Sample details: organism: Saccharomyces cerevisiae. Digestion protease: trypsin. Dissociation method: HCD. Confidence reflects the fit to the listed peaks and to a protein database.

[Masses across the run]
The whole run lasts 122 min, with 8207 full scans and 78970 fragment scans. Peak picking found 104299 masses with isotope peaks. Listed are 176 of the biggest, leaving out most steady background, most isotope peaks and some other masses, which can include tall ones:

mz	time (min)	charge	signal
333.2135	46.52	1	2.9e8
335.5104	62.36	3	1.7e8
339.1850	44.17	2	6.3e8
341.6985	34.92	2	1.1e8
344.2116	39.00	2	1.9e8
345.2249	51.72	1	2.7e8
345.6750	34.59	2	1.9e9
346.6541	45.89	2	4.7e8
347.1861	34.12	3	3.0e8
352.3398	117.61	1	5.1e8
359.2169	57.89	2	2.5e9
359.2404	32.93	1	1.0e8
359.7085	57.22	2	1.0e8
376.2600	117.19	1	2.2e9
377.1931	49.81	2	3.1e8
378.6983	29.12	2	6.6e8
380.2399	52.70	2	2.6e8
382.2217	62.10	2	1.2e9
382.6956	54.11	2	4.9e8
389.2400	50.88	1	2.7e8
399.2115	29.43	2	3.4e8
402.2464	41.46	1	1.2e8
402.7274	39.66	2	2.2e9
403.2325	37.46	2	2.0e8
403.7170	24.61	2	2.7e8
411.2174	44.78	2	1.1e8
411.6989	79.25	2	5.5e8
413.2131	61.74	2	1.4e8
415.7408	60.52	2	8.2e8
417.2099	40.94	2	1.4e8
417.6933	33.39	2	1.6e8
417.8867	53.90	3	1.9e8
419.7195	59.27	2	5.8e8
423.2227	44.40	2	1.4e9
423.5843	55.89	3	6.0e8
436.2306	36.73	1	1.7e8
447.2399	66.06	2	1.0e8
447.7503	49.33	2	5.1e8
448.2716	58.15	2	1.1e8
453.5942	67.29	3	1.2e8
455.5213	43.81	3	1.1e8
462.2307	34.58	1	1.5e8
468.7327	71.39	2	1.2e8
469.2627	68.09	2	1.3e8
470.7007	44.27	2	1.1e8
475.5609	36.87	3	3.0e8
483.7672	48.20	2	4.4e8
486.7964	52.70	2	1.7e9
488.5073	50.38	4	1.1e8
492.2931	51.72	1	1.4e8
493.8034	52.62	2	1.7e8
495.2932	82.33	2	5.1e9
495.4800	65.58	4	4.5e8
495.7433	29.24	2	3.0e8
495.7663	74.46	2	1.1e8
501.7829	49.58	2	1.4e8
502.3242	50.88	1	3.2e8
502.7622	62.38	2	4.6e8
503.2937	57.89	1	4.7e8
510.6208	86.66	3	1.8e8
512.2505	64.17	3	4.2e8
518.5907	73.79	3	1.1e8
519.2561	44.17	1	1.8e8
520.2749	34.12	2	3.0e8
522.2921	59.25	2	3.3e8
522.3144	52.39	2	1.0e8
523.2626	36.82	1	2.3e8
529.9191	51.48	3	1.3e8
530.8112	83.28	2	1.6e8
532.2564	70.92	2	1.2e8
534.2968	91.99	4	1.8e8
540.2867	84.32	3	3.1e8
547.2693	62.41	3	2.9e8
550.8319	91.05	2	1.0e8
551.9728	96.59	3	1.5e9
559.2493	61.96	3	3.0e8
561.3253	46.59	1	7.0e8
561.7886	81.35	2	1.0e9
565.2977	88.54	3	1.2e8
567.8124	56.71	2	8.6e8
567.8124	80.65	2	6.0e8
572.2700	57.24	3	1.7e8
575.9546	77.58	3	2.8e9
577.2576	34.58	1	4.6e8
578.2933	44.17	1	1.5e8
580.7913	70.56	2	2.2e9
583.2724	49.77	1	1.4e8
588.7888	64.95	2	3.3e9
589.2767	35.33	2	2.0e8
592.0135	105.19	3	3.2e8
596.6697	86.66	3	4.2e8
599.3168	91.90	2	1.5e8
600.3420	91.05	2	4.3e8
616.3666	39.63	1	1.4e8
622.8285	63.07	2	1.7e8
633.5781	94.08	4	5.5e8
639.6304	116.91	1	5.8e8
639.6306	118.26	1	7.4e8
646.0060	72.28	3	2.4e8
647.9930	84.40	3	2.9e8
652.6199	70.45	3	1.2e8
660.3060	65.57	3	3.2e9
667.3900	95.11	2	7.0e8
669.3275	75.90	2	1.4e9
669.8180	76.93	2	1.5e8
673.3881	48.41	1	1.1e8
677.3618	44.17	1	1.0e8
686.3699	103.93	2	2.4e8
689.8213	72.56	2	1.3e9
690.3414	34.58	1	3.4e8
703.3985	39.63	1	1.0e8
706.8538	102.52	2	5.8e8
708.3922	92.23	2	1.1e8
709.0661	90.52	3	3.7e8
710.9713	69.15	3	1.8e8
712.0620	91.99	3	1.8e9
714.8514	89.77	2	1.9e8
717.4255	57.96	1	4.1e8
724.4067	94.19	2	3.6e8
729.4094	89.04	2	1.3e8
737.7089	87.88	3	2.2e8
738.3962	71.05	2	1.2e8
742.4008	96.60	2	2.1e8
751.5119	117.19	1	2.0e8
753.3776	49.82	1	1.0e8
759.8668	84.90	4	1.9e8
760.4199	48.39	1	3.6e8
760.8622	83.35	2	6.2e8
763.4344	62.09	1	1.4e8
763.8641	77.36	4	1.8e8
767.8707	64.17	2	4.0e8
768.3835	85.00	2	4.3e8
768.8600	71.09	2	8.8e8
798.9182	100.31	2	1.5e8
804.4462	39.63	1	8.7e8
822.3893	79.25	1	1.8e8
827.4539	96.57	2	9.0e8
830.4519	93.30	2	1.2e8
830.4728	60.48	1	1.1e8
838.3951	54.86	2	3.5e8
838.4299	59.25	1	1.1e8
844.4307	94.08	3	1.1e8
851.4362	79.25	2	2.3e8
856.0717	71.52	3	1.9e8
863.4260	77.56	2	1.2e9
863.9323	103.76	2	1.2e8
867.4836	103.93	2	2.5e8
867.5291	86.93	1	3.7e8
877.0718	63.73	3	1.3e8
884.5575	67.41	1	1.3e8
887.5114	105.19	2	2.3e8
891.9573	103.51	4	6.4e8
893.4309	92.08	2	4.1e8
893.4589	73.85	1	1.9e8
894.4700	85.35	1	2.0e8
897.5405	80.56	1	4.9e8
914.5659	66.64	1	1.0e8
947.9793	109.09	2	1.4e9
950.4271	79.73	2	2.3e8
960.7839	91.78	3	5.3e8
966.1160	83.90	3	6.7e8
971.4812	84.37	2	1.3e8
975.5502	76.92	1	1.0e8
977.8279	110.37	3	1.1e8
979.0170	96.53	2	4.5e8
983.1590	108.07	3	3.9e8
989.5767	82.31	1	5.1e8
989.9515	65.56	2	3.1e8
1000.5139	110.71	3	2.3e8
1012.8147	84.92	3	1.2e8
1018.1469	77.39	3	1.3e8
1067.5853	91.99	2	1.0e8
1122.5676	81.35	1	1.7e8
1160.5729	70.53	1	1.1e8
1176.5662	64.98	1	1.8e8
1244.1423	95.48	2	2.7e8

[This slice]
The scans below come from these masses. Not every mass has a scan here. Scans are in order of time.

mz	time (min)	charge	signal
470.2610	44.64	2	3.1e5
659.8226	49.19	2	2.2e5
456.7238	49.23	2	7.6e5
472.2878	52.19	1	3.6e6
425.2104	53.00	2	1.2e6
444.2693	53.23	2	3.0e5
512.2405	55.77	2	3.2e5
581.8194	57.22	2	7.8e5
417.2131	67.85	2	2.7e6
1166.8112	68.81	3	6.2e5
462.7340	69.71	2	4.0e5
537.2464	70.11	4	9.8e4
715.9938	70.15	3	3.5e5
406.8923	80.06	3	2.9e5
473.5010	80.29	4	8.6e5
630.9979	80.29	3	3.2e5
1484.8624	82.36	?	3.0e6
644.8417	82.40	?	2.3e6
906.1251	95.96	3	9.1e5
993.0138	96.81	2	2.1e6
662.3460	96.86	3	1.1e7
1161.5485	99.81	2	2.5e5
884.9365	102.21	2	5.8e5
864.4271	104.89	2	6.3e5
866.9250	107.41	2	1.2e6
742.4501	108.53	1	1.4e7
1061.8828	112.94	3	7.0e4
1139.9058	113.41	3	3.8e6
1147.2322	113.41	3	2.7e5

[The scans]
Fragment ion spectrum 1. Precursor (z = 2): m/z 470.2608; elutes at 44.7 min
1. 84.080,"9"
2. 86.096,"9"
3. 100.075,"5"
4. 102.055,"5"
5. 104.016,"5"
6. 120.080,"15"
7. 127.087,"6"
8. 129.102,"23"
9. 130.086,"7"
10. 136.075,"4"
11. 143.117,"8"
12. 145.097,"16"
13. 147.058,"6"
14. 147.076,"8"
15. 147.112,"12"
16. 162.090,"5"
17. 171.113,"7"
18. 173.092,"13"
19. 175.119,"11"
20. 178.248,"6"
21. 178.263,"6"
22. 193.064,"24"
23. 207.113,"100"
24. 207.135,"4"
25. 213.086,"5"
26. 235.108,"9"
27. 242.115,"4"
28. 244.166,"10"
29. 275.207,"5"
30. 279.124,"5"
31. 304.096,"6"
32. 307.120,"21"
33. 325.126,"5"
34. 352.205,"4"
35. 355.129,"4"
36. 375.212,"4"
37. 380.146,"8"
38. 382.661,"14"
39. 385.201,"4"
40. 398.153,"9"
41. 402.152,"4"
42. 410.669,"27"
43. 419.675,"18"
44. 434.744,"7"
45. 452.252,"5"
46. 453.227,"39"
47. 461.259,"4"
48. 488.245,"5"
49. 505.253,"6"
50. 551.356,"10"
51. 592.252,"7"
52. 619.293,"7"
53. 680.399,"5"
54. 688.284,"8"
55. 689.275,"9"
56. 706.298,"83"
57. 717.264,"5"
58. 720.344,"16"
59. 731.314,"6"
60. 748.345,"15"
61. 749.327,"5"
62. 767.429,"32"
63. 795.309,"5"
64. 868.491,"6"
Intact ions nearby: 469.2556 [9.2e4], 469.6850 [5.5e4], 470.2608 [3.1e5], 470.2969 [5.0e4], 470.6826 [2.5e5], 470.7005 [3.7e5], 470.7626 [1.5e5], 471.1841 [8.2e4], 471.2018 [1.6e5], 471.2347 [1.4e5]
Top hit: ATSEYLKK 99%
Fragment matches: 84.08 [Imm-K-17]; 86.10 [Imm-L/I]; 102.06 [Imm-E]; 129.10 [y1-18]; 130.09 [y1-17]; 136.08 [Imm-Y]; 145.10 [a2]; 147.11 [y1]; 173.09 [b2]; 242.12 [b3-18]; 275.21 [y2]; 375.21 [y6-18^2]; 434.74 [y7^2]; 461.26 [prec-18^2]; 551.36 [y4]; 680.40 [y5]; 767.43 [y6]

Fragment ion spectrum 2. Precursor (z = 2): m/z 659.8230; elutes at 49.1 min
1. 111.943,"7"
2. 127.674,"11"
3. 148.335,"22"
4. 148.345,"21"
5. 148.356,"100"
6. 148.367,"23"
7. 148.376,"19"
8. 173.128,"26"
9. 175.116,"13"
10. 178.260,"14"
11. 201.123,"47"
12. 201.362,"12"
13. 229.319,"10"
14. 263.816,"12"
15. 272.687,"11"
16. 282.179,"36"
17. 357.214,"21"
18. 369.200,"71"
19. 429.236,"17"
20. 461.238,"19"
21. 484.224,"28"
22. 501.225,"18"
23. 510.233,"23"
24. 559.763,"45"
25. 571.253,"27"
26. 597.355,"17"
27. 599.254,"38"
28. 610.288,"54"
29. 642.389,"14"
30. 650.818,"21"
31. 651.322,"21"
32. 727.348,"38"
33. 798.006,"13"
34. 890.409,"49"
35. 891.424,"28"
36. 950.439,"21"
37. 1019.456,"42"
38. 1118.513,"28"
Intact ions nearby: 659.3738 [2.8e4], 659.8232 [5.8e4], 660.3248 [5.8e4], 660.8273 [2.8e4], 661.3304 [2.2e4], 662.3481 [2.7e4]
Top hit: VTVEYKDDHGR 99%
Fragment matches: 173.13 [a2]; 175.12 [y1]; 201.12 [b2]; 282.18 [b3-18]; 369.20 [y3]; 429.24 [b4]; 484.22 [y4]; 501.23 [y8-18^2]; 510.23 [y8^2]; 559.76 [y9^2]; 599.25 [y5]; 610.29 [y10^2]; 650.82 [prec-18^2]; 651.32 [prec-18^2 isotope]; 727.35 [y6]; 890.41 [y7]; 950.44 [b8]; 1019.46 [y8]; 1118.51 [y9]

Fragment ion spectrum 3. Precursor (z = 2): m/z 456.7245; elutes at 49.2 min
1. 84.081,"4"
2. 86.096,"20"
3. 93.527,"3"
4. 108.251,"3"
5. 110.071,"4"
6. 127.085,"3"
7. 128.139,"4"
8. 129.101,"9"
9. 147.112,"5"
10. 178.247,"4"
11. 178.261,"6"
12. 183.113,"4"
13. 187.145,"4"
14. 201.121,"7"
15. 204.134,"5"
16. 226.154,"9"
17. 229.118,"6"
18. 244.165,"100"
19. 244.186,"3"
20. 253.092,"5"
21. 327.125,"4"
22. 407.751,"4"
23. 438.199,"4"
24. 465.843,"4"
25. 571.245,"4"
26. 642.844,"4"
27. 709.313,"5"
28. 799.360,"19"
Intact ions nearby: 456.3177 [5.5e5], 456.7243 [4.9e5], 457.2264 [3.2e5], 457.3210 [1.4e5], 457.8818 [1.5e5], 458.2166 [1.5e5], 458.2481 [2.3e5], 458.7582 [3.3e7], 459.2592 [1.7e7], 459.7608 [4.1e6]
Top hit: IDLDHDGK 99%
Fragment matches: 84.08 [Imm-K-17]; 86.10 [Imm-L/I]; 110.07 [Imm-H]; 129.10 [y1-18]; 147.11 [y1]; 201.12 [a2]; 204.13 [y2]; 229.12 [b2]; 571.25 [y5]; 709.31 [b6]; 799.36 [y7]

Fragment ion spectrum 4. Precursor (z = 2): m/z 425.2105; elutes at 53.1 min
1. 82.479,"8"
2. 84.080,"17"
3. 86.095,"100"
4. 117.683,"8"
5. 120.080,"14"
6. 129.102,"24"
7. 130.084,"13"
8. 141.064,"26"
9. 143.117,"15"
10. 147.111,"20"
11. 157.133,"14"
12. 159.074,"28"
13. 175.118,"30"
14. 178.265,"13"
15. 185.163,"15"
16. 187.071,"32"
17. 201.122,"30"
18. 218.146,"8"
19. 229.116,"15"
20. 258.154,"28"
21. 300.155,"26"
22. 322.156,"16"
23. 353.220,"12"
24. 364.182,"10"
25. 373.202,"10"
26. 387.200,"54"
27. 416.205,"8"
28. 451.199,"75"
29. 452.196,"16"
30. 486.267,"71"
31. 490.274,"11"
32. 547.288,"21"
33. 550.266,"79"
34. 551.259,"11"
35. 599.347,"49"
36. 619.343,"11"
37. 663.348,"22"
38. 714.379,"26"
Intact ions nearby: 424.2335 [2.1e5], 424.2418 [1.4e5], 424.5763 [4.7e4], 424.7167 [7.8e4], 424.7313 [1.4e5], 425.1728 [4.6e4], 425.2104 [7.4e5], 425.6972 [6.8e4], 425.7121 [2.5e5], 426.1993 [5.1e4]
Top hit: ADLVEM(ox)R 98%
Fragment matches: 86.10 [Imm-L/I]; 159.07 [a2]; 175.12 [y1]; 187.07 [b2]; 258.15 [y2-64]; 300.16 [b3]; 322.16 [y2]; 387.20 [y3-64]; 416.21 [prec-18^2]; 451.20 [y3]; 486.27 [y4-64]; 550.27 [y4]; 599.35 [y5-64]; 663.35 [y5]; 714.38 [y6-64]

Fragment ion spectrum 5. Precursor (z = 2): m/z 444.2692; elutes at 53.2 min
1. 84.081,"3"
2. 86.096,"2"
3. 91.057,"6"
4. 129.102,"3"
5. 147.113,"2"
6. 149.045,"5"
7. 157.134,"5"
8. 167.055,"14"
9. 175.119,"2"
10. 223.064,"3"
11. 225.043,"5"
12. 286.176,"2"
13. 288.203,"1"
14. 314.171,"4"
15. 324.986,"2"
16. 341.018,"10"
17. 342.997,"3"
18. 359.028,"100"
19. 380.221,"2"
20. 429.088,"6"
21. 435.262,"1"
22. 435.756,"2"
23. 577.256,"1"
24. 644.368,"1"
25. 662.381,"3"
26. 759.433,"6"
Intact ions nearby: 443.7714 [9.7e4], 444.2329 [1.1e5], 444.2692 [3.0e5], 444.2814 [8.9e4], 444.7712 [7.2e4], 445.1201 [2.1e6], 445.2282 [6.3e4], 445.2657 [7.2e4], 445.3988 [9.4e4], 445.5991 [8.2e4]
Top hit: KPSLLSSR 90%
Fragment matches: 84.08 [Imm-K-17]; 86.10 [Imm-L/I]; 175.12 [y1]; 380.22 [y7^2]; 435.26 [prec-18^2]; 435.76 [prec-17^2]; 644.37 [y6-18]; 662.38 [y6]; 759.43 [y7]

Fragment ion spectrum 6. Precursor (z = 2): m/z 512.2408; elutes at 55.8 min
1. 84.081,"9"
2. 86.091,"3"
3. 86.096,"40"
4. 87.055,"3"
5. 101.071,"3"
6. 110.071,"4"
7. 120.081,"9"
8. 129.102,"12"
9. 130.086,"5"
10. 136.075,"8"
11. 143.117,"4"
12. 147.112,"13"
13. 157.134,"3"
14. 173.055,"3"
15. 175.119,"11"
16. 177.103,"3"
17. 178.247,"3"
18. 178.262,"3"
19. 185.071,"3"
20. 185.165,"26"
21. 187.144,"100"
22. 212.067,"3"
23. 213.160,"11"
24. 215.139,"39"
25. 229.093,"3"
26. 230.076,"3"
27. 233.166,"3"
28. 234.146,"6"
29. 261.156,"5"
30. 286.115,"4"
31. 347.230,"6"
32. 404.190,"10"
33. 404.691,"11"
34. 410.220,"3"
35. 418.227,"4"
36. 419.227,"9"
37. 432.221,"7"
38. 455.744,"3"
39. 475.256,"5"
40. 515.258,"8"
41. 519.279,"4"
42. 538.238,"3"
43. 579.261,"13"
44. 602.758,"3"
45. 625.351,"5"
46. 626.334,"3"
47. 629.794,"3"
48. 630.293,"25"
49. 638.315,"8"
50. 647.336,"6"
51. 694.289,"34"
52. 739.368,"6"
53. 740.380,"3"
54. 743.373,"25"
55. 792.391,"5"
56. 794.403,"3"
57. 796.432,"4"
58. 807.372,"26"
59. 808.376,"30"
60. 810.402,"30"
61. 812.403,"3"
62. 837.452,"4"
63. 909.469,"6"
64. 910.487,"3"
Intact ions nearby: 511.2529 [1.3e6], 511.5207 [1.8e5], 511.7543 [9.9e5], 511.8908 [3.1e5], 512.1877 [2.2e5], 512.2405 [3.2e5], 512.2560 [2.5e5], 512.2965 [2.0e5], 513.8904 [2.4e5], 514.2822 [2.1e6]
Top hit: DGGFQDGTVK 90%
Fragment matches: 84.08 [Imm-K-17]; 101.07 [Imm-Q]; 120.08 [Imm-F]; 129.10 [y1-18]; 130.09 [y1-17]; 147.11 [y1]; 173.06 [b2]; 212.07 [b3-18]; 230.08 [b3]; 347.23 [y3]; 519.28 [y5]; 647.34 [y6]; 794.40 [y7]

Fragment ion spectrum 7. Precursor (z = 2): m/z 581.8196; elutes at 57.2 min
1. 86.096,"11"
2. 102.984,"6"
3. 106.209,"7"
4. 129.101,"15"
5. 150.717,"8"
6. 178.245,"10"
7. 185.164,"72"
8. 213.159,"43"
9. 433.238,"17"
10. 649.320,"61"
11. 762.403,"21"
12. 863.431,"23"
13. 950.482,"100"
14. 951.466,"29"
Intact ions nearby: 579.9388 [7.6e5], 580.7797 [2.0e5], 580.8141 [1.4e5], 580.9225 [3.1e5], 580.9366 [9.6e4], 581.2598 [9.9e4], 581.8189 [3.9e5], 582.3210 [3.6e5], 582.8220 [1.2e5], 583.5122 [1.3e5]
Top hit: VLSTISEGQTK 99%
Fragment matches: 86.10 [Imm-L/I]; 129.10 [y1-18]; 185.16 [a2]; 213.16 [b2]; 433.24 [y4]; 649.32 [y6]; 762.40 [y7]; 863.43 [y8]; 950.48 [y9]

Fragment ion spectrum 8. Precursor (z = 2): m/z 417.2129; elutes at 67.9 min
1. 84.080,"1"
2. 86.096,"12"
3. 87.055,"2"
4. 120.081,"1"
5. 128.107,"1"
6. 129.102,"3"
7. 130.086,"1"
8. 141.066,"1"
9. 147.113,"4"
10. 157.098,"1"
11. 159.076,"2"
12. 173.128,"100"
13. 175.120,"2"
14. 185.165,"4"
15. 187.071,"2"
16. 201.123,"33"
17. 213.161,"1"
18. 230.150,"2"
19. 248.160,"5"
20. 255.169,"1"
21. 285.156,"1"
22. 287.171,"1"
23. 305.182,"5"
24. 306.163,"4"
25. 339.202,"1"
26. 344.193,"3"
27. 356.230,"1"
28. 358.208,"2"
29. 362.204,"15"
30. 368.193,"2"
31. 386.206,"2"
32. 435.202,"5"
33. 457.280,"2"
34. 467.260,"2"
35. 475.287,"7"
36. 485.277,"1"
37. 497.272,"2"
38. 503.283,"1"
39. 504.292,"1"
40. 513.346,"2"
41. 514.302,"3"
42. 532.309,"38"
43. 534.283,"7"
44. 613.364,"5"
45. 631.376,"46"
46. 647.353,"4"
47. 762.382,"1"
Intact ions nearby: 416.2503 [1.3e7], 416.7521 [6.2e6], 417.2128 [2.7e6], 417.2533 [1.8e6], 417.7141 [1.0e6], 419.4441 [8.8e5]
Compared with scan 4, this peptide measures about 16.00 Da lighter. Recurring here: scan 4's b2 and y1. Moved by the same mass: that scan's y2 to 306.16, y3 to 435.20, y5 to 647.35.
Top hit: ADLVEMR 90%
Fragment matches: 86.10 [Imm-L/I]; 159.08 [a2]; 175.12 [y1]; 187.07 [b2]; 306.16 [y2]; 435.20 [y3]; 647.35 [y5]; 762.38 [y6]

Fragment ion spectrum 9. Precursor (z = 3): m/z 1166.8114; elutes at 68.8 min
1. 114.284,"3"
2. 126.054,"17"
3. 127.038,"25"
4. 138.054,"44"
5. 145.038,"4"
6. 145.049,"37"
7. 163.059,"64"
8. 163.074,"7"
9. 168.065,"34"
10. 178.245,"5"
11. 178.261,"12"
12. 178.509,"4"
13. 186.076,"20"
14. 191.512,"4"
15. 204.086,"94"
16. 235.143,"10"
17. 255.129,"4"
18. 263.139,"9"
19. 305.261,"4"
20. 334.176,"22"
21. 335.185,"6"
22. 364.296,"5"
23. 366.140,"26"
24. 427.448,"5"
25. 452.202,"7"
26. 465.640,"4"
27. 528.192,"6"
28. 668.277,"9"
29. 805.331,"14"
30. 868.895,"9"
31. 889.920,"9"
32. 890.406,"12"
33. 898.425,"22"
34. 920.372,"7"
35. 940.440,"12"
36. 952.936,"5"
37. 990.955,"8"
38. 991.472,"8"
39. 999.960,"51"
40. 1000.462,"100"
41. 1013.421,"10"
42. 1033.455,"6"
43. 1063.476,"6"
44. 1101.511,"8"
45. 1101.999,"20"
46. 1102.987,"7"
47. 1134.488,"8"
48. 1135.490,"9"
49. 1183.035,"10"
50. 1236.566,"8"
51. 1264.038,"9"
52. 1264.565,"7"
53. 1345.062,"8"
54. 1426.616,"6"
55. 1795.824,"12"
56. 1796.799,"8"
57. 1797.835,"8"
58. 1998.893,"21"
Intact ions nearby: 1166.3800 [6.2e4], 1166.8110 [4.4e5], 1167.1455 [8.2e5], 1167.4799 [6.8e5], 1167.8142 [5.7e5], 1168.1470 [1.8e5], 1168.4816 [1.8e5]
Top hit: VYAIN[+1702.5813]TTLDHSEC[+71.0371]MK 90%
Fragment matches: 138.05 [HexNAc fragment]; 168.07 [HexNAc-2H2O]; 186.08 [HexNAc-H2O]; 204.09 [HexNAc]; 235.14 [a2]; 263.14 [b2]; 334.18 [b3]; 366.14 [HexHexNAc]; 452.20 [y3]; 528.19 [Hex2HexNAc]; 668.28 [y5]; 805.33 [y6]; 898.43 [Y0^2]; 920.37 [y7]; 999.96 [Y1^2]; 1000.46 [Y1^2 isotope]; 1033.46 [y8]; 1101.51 [Y2^2]; 1134.49 [y9]; 1135.49 [y9 isotope]; 1795.82 [Y0]; 1998.89 [Y1]

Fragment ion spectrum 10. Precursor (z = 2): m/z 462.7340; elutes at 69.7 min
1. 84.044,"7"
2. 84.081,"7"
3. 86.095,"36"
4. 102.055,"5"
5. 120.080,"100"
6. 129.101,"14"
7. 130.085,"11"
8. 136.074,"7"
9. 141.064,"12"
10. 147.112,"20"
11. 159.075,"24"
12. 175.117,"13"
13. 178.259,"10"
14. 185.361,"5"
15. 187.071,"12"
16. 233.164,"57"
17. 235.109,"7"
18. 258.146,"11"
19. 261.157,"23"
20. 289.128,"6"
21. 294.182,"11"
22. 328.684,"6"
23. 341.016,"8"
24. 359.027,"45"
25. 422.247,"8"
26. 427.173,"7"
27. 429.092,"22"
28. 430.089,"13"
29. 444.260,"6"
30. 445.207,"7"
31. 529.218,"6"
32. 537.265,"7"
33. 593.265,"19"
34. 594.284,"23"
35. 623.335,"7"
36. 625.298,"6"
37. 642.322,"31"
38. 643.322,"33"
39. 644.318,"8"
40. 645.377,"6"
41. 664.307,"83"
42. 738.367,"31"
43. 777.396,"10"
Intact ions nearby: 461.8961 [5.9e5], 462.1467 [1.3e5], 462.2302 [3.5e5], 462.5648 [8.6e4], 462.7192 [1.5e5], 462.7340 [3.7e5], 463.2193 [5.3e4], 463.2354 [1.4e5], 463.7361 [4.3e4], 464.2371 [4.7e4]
Top hit: FLMASNNK 55%
Fragment matches: 84.08 [Imm-K-17]; 86.10 [Imm-L/I]; 120.08 [Imm-F]; 129.10 [y1-18]; 130.09 [y1-17]; 147.11 [y1]; 159.08 [internal-AS]; 233.16 [a2]; 261.16 [b2]; 445.21 [y4-17]; 664.31 [b6]; 777.40 [y7]

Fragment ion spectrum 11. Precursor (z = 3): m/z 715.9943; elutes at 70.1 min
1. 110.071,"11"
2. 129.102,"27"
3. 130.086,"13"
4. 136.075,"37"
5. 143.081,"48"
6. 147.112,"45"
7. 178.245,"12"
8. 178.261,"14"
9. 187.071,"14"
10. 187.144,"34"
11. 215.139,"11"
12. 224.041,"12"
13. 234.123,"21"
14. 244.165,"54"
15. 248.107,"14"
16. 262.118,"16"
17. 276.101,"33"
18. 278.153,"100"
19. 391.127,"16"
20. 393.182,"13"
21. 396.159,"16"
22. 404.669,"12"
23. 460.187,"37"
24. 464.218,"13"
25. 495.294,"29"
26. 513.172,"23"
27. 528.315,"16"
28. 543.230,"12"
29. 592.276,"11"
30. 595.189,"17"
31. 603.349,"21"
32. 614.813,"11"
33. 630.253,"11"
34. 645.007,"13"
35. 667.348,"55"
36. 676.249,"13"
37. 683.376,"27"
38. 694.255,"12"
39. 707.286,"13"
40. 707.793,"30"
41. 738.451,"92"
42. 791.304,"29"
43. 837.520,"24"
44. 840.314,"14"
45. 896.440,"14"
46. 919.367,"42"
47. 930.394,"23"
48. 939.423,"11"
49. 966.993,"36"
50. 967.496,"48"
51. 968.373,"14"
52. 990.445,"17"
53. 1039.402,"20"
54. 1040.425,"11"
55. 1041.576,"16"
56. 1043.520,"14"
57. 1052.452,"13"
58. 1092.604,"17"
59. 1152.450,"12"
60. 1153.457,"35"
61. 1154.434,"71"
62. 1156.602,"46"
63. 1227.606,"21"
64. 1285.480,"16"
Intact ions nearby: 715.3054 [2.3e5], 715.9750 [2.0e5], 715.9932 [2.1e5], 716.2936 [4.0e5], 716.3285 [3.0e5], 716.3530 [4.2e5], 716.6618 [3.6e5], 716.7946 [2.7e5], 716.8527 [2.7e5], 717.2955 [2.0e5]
Top hit: HGHNETDQPSFTQPLM(ox)YK 90%
Fragment matches: 110.07 [Imm-H]; 129.10 [y1-18]; 130.09 [y1-17]; 136.08 [Imm-Y]; 147.11 [y1]; 396.16 [b7^2]; 460.19 [b8^2]; 543.23 [b10-18^2]; 603.35 [y5-64]; 667.35 [y5]; 791.30 [b7]; 919.37 [b8]; 1043.52 [y8]; 1227.61 [y10]

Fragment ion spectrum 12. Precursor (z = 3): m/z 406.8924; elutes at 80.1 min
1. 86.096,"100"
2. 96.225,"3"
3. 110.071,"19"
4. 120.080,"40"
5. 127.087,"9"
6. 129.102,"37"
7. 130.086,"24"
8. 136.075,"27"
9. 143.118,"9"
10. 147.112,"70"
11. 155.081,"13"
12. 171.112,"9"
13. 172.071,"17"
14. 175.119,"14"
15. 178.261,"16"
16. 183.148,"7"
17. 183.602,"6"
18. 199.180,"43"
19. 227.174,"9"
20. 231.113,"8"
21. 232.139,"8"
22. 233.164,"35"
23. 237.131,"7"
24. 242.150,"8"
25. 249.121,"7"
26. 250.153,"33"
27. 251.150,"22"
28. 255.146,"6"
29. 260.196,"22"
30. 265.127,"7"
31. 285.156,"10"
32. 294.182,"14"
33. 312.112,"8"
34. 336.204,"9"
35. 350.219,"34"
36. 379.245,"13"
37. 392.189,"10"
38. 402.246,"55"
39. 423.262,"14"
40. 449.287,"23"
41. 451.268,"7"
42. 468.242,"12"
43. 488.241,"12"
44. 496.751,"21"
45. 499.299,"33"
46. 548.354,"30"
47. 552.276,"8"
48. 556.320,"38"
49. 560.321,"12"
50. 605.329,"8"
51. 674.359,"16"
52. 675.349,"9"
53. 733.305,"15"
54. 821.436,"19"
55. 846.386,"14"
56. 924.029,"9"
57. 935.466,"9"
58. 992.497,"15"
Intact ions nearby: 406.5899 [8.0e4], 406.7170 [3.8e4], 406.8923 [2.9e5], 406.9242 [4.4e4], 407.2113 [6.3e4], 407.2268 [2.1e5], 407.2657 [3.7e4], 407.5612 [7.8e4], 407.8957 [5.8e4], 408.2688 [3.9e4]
Top hit: ILGNFNHYLK 99%
Fragment matches: 86.10 [Imm-L/I]; 110.07 [Imm-H]; 120.08 [Imm-F]; 129.10 [y1-18]; 130.09 [y1-17]; 136.08 [Imm-Y]; 143.12 [internal-LG-28]; 147.11 [y1]; 171.11 [internal-LG]; 172.07 [internal-GN]; 199.18 [a2]; 227.17 [b2]; 260.20 [y2]; 285.16 [internal-LGN]; 423.26 [y3]; 468.24 [y7^2]; 488.24 [y8-17^2]; 496.75 [y8^2]; 560.32 [y4]; 674.36 [y5]; 821.44 [y6]; 935.47 [y7]; 992.50 [y8]

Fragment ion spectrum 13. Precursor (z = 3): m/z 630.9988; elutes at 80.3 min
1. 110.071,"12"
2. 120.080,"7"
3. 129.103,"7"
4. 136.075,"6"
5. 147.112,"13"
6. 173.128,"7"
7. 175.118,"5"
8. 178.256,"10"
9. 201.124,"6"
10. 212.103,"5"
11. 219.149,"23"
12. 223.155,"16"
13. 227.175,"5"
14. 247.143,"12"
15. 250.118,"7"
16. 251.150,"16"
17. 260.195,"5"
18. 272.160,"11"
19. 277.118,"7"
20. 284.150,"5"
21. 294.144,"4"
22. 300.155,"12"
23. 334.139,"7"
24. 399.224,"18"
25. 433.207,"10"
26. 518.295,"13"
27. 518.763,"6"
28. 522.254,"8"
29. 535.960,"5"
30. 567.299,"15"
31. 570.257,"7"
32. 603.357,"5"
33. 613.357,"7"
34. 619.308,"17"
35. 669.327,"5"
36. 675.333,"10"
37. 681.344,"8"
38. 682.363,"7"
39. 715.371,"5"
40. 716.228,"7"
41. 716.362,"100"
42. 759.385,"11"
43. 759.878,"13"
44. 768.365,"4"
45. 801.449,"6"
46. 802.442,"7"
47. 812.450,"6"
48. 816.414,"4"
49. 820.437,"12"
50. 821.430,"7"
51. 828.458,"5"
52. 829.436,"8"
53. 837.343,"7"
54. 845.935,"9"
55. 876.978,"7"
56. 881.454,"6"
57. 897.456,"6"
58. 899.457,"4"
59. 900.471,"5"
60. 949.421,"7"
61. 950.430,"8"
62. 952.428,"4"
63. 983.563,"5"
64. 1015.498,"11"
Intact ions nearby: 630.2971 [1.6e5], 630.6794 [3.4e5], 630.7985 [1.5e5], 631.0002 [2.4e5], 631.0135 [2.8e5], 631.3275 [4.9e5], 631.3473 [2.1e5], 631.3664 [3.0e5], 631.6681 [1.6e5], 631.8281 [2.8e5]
Top hit: ISSPHFVEISLNPHGTR 90%
Fragment matches: 110.07 [Imm-H]; 120.08 [Imm-F]; 173.13 [a2]; 175.12 [y1]; 201.12 [b2]; 284.15 [y5^2]; 567.30 [y5]; 669.33 [b6]; 681.34 [y6]; 845.94 [y15^2]; 881.45 [y8]; 897.46 [b8]

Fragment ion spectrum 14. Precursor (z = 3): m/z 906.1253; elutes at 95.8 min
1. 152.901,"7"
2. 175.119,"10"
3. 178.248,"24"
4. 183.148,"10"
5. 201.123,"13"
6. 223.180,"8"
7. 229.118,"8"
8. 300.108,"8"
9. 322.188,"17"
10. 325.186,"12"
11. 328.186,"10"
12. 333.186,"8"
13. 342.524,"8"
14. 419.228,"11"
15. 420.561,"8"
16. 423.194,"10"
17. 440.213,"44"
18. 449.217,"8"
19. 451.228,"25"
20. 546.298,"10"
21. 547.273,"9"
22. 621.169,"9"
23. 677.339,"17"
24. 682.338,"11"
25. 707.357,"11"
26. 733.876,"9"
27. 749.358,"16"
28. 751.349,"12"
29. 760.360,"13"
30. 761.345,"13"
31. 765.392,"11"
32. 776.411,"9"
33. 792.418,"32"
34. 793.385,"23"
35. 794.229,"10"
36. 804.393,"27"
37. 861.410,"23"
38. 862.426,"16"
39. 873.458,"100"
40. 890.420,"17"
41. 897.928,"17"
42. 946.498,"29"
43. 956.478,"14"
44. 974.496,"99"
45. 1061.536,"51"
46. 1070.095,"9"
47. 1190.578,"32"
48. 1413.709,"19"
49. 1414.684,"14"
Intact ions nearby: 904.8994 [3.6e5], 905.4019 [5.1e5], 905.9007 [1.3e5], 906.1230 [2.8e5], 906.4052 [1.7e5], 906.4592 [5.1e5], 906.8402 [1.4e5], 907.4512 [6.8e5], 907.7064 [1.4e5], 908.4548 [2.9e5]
Top hit: EYRPVDTIPLNDLESTPVMVNSAR 99%
Fragment matches: 175.12 [y1]; 201.12 [internal-DL-28]; 229.12 [internal-DL]; 325.19 [internal-PLN]; 333.19 [y3]; 440.21 [internal-PLND]; 449.22 [b3]; 546.30 [y5]; 677.34 [y6]; 682.34 [internal-PLNDLE]; 707.36 [b12^2]; 760.36 [b6]; 776.41 [y7]; 861.41 [b7]; 873.46 [y8]; 946.50 [a8]; 956.48 [b8-18]; 974.50 [b8]; 1061.54 [y10]; 1190.58 [y11]; 1413.71 [b12]

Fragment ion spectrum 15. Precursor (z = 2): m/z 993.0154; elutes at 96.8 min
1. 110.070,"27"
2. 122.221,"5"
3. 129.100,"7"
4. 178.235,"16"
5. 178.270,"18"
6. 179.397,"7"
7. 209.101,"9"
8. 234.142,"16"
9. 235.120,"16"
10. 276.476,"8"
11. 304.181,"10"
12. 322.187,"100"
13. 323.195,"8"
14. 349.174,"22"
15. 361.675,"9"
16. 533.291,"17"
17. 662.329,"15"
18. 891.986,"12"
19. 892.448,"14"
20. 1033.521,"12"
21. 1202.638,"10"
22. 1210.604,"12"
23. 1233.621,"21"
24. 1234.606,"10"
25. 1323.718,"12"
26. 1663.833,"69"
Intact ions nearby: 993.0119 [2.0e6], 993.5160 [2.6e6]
Top hit: IAHPSFVSIEEIEAIDSK 90%
Fragment matches: 110.07 [Imm-H]; 129.10 [y1-18]; 209.10 [internal-AH]; 234.14 [y2]; 235.12 [internal-HP]; 304.18 [b3-18]; 322.19 [b3]; 349.17 [y3]; 533.29 [y5]; 662.33 [y6]; 892.45 [y16-17^2]; 1033.52 [y9]; 1210.60 [b11]; 1233.62 [y11]; 1323.72 [b12]; 1663.83 [y15]

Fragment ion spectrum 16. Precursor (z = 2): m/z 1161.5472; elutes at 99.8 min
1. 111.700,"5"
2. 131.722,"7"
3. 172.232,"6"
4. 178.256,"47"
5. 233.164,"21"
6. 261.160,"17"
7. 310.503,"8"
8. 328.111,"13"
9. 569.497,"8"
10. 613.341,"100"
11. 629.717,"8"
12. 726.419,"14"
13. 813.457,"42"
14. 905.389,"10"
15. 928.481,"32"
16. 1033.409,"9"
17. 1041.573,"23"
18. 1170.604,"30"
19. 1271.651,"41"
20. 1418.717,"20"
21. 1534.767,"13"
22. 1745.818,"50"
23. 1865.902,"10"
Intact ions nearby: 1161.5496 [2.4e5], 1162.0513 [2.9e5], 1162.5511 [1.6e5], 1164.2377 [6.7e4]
Top hit: FISDNPDDFTEIDSLPNINR 99%
Fragment matches: 233.16 [a2]; 261.16 [b2]; 328.11 [internal-PDD]; 613.34 [y5]; 726.42 [y6]; 813.46 [y7]; 928.48 [y8]; 1033.41 [b9-18]; 1041.57 [y9]; 1170.60 [y10]; 1271.65 [y11]; 1418.72 [y12]; 1745.82 [y15]

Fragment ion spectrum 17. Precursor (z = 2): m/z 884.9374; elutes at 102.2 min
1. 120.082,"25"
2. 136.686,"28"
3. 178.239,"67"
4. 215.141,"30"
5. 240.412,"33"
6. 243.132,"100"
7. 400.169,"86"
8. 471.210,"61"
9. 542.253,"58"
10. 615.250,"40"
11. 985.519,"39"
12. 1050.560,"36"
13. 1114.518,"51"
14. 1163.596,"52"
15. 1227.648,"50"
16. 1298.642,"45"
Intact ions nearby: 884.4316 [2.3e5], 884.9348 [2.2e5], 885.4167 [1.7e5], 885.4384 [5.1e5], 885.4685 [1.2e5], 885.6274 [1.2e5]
Top hit: (ac)-DIEAALETYNLM(ox)SLK 40%
Fragment matches: 243.13 [a2]; 400.17 [b3]; 471.21 [b4]; 542.25 [b5]; 985.52 [y8]; 1050.56 [y9-64]; 1227.65 [y10]; 1298.64 [y11]

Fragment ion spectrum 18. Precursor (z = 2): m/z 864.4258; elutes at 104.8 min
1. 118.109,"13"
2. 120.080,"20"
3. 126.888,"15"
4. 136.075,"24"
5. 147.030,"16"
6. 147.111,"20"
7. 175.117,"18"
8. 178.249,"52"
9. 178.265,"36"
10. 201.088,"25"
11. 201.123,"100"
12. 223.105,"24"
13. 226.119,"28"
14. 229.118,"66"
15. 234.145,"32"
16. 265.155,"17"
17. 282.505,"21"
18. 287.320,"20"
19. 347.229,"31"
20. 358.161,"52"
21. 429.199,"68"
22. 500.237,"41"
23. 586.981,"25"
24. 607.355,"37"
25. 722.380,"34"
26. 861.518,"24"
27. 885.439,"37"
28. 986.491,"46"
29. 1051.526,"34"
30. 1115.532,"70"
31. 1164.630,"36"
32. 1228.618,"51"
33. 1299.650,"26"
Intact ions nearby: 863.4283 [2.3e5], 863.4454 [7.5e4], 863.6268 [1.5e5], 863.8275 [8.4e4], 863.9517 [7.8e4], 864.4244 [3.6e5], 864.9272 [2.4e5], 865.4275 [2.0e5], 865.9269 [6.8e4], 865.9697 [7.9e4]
Top hit: DIEAALETYN(deam)LM(ox)SLK 98%
Fragment matches: 136.08 [Imm-Y]; 147.11 [y1]; 201.09 [internal-EA]; 201.12 [a2]; 229.12 [b2]; 347.23 [y3]; 358.16 [b3]; 429.20 [b4]; 500.24 [b5]; 607.36 [y5]; 722.38 [y6]; 885.44 [y7]; 986.49 [y8]; 1051.53 [y9-64]; 1115.53 [y9]; 1228.62 [y10]; 1299.65 [y11]

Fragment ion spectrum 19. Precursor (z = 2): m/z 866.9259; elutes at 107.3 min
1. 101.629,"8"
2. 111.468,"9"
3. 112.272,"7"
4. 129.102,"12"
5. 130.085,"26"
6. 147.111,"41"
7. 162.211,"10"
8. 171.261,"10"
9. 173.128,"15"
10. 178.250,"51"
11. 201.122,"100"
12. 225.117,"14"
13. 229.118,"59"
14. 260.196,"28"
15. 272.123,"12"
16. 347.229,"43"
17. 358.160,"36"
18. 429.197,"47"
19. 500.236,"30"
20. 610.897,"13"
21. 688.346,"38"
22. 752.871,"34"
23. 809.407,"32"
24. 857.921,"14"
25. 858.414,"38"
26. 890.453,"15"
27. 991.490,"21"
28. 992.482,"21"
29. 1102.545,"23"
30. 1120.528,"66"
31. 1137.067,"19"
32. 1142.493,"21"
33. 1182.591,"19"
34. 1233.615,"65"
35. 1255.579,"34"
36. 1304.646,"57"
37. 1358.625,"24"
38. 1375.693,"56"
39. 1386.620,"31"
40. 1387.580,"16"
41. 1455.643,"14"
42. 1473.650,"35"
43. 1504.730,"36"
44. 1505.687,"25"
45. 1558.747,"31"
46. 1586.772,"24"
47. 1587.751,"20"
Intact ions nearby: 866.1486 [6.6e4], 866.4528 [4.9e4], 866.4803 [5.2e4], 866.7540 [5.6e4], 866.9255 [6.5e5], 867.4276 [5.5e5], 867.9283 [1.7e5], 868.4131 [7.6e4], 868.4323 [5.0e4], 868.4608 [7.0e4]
Top hit: no peptide assigned

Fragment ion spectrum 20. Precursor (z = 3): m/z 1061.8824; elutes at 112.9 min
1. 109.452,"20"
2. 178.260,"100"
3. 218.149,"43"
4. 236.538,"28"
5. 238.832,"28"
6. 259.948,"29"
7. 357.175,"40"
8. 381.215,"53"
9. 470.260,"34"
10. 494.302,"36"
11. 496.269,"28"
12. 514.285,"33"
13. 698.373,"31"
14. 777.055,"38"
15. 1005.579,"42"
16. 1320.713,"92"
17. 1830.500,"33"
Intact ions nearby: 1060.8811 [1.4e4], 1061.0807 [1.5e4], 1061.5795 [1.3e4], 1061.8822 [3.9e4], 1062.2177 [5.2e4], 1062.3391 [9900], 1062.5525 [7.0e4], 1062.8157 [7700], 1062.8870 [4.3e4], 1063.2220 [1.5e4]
Top hit: LNELLDLTESQTETYISDLVNQGIIYAK 90%
Fragment matches: 218.15 [y2]; 357.18 [b3]; 381.22 [y3]; 470.26 [b4]; 494.30 [y4]; 698.37 [b6]; 1005.58 [y9]; 1320.71 [y12]

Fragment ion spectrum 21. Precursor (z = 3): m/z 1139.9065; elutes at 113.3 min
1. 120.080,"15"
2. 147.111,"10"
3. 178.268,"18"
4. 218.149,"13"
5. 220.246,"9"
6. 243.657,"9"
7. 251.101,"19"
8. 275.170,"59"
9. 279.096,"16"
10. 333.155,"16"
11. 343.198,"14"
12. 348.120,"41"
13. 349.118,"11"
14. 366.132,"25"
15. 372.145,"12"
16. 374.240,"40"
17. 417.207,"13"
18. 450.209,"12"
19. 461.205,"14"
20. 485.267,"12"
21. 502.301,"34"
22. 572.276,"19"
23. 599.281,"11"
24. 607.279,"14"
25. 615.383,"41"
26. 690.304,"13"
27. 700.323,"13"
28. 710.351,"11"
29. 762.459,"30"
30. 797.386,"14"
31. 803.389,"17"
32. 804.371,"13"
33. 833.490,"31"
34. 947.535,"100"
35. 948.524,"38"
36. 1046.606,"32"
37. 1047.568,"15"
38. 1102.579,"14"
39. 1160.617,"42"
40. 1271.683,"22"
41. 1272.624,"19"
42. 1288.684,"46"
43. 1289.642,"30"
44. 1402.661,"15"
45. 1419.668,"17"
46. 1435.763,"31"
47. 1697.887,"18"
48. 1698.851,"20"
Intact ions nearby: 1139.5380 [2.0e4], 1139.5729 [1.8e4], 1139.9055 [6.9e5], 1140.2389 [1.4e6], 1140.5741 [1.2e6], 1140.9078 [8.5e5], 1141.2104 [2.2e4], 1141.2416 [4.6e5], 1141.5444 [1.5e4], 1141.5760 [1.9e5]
Top hit: DYSLGATLNNEQITTVDFFQNVNAFLQVGAK 99%
Fragment matches: 120.08 [Imm-F]; 147.11 [y1]; 218.15 [y2]; 251.10 [a2]; 275.17 [y3]; 279.10 [b2]; 333.16 [internal-NAF]; 343.20 [internal-QIT]; 348.12 [b3-18]; 366.13 [b3]; 374.24 [y4]; 461.21 [b4-18]; 485.27 [y5-17]; 502.30 [y5]; 607.28 [b6]; 615.38 [y6]; 690.30 [b7-18]; 762.46 [y7]; 803.39 [b8-18]; 833.49 [y8]; 947.54 [y9]; 1046.61 [y10]; 1047.57 [y19-18^2]; 1271.68 [y12-17]; 1288.68 [y12]; 1402.66 [b13-17]; 1419.67 [b13]; 1435.76 [y13]; 1697.89 [y15]

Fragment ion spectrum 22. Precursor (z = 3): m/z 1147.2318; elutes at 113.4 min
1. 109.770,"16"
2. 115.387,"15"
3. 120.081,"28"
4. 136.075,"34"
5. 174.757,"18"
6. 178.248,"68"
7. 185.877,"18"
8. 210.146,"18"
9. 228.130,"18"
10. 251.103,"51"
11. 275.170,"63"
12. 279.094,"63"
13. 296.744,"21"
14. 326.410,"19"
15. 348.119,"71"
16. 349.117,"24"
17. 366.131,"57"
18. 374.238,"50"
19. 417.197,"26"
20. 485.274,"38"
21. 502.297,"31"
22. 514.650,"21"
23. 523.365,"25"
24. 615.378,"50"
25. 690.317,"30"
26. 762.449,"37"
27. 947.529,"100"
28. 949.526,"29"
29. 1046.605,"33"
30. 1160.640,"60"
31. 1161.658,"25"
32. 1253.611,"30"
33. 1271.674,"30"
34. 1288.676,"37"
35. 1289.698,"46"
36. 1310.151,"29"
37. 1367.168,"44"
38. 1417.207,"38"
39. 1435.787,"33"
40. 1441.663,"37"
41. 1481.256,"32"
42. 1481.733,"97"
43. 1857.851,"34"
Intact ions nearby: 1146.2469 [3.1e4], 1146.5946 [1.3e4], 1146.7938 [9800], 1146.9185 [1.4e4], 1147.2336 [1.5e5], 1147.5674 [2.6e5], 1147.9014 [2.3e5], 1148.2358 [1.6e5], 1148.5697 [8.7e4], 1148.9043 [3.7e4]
Compared with scan 21, this peptide measures about 21.98 Da heavier. The peaks in common include scan 21's y4, y5, y6, y7, y9, y10, y12 and y13. Shifted by that mass: scan 21's b13 to 1441.66.
Top hit: DYSLGATLNNEQITTVDFFQNVNAFLQVGAK with a sodium ion in place of a proton (+21.982 Da); the site is not settled 90%
Fragment matches: 120.08 [Imm-F]; 136.08 [Imm-Y]; 251.10 [a2]; 275.17 [y3]; 279.09 [b2]; 348.12 [b3-18]; 366.13 [b3]; 374.24 [y4]; 417.20 [internal-TTVD]; 485.27 [y5-17]; 502.30 [y5]; 615.38 [y6]; 690.32 [b7-18]; 762.45 [y7]; 947.53 [y9]; 1046.61 [y10]; 1160.64 [y11]; 1271.67 [y12-17]; 1288.68 [y12]; 1310.15 [y23^2]; 1417.21 [y25^2]; 1435.79 [y13]; 1441.66 [b13]; 1481.26 [y27^2]; 1857.85 [b17]

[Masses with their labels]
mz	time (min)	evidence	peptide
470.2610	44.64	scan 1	ATSEYLKK
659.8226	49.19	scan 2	VTVEYKDDHGR
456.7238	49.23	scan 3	IDLDHDGK
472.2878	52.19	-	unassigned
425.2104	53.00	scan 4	ADLVEM(ox)R
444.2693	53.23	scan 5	KPSLLSSR
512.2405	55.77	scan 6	DGGFQDGTVK
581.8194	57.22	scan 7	VLSTISEGQTK
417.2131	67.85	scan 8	ADLVEMR
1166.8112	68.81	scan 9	VYAIN[+1702.5813]TTLDHSEC[+71.0371]MK
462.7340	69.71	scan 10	FLMASNNK (uncertain)
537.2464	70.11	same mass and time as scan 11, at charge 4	HGHNETDQPSFTQPLM(ox)YK
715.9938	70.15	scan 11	HGHNETDQPSFTQPLM(ox)YK
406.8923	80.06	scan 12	ILGNFNHYLK
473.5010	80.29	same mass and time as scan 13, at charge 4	ISSPHFVEISLNPHGTR
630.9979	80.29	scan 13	ISSPHFVEISLNPHGTR
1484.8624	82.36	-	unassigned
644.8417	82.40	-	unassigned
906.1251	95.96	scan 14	EYRPVDTIPLNDLESTPVMVNSAR
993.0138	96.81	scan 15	IAHPSFVSIEEIEAIDSK
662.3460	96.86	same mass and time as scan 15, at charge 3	IAHPSFVSIEEIEAIDSK
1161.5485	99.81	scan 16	FISDNPDDFTEIDSLPNINR
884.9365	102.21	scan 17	(ac)-DIEAALETYNLM(ox)SLK (only a guess)
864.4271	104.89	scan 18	DIEAALETYN(deam)LM(ox)SLK
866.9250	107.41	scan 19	unassigned
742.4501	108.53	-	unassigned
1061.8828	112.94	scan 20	LNELLDLTESQTETYISDLVNQGIIYAK
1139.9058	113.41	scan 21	DYSLGATLNNEQITTVDFFQNVNAFLQVGAK
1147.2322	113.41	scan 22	DYSLGATLNNEQITTVDFFQNVNAFLQVGAK, carrying a sodium ion in place of a proton (+21.982 Da) at an undetermined site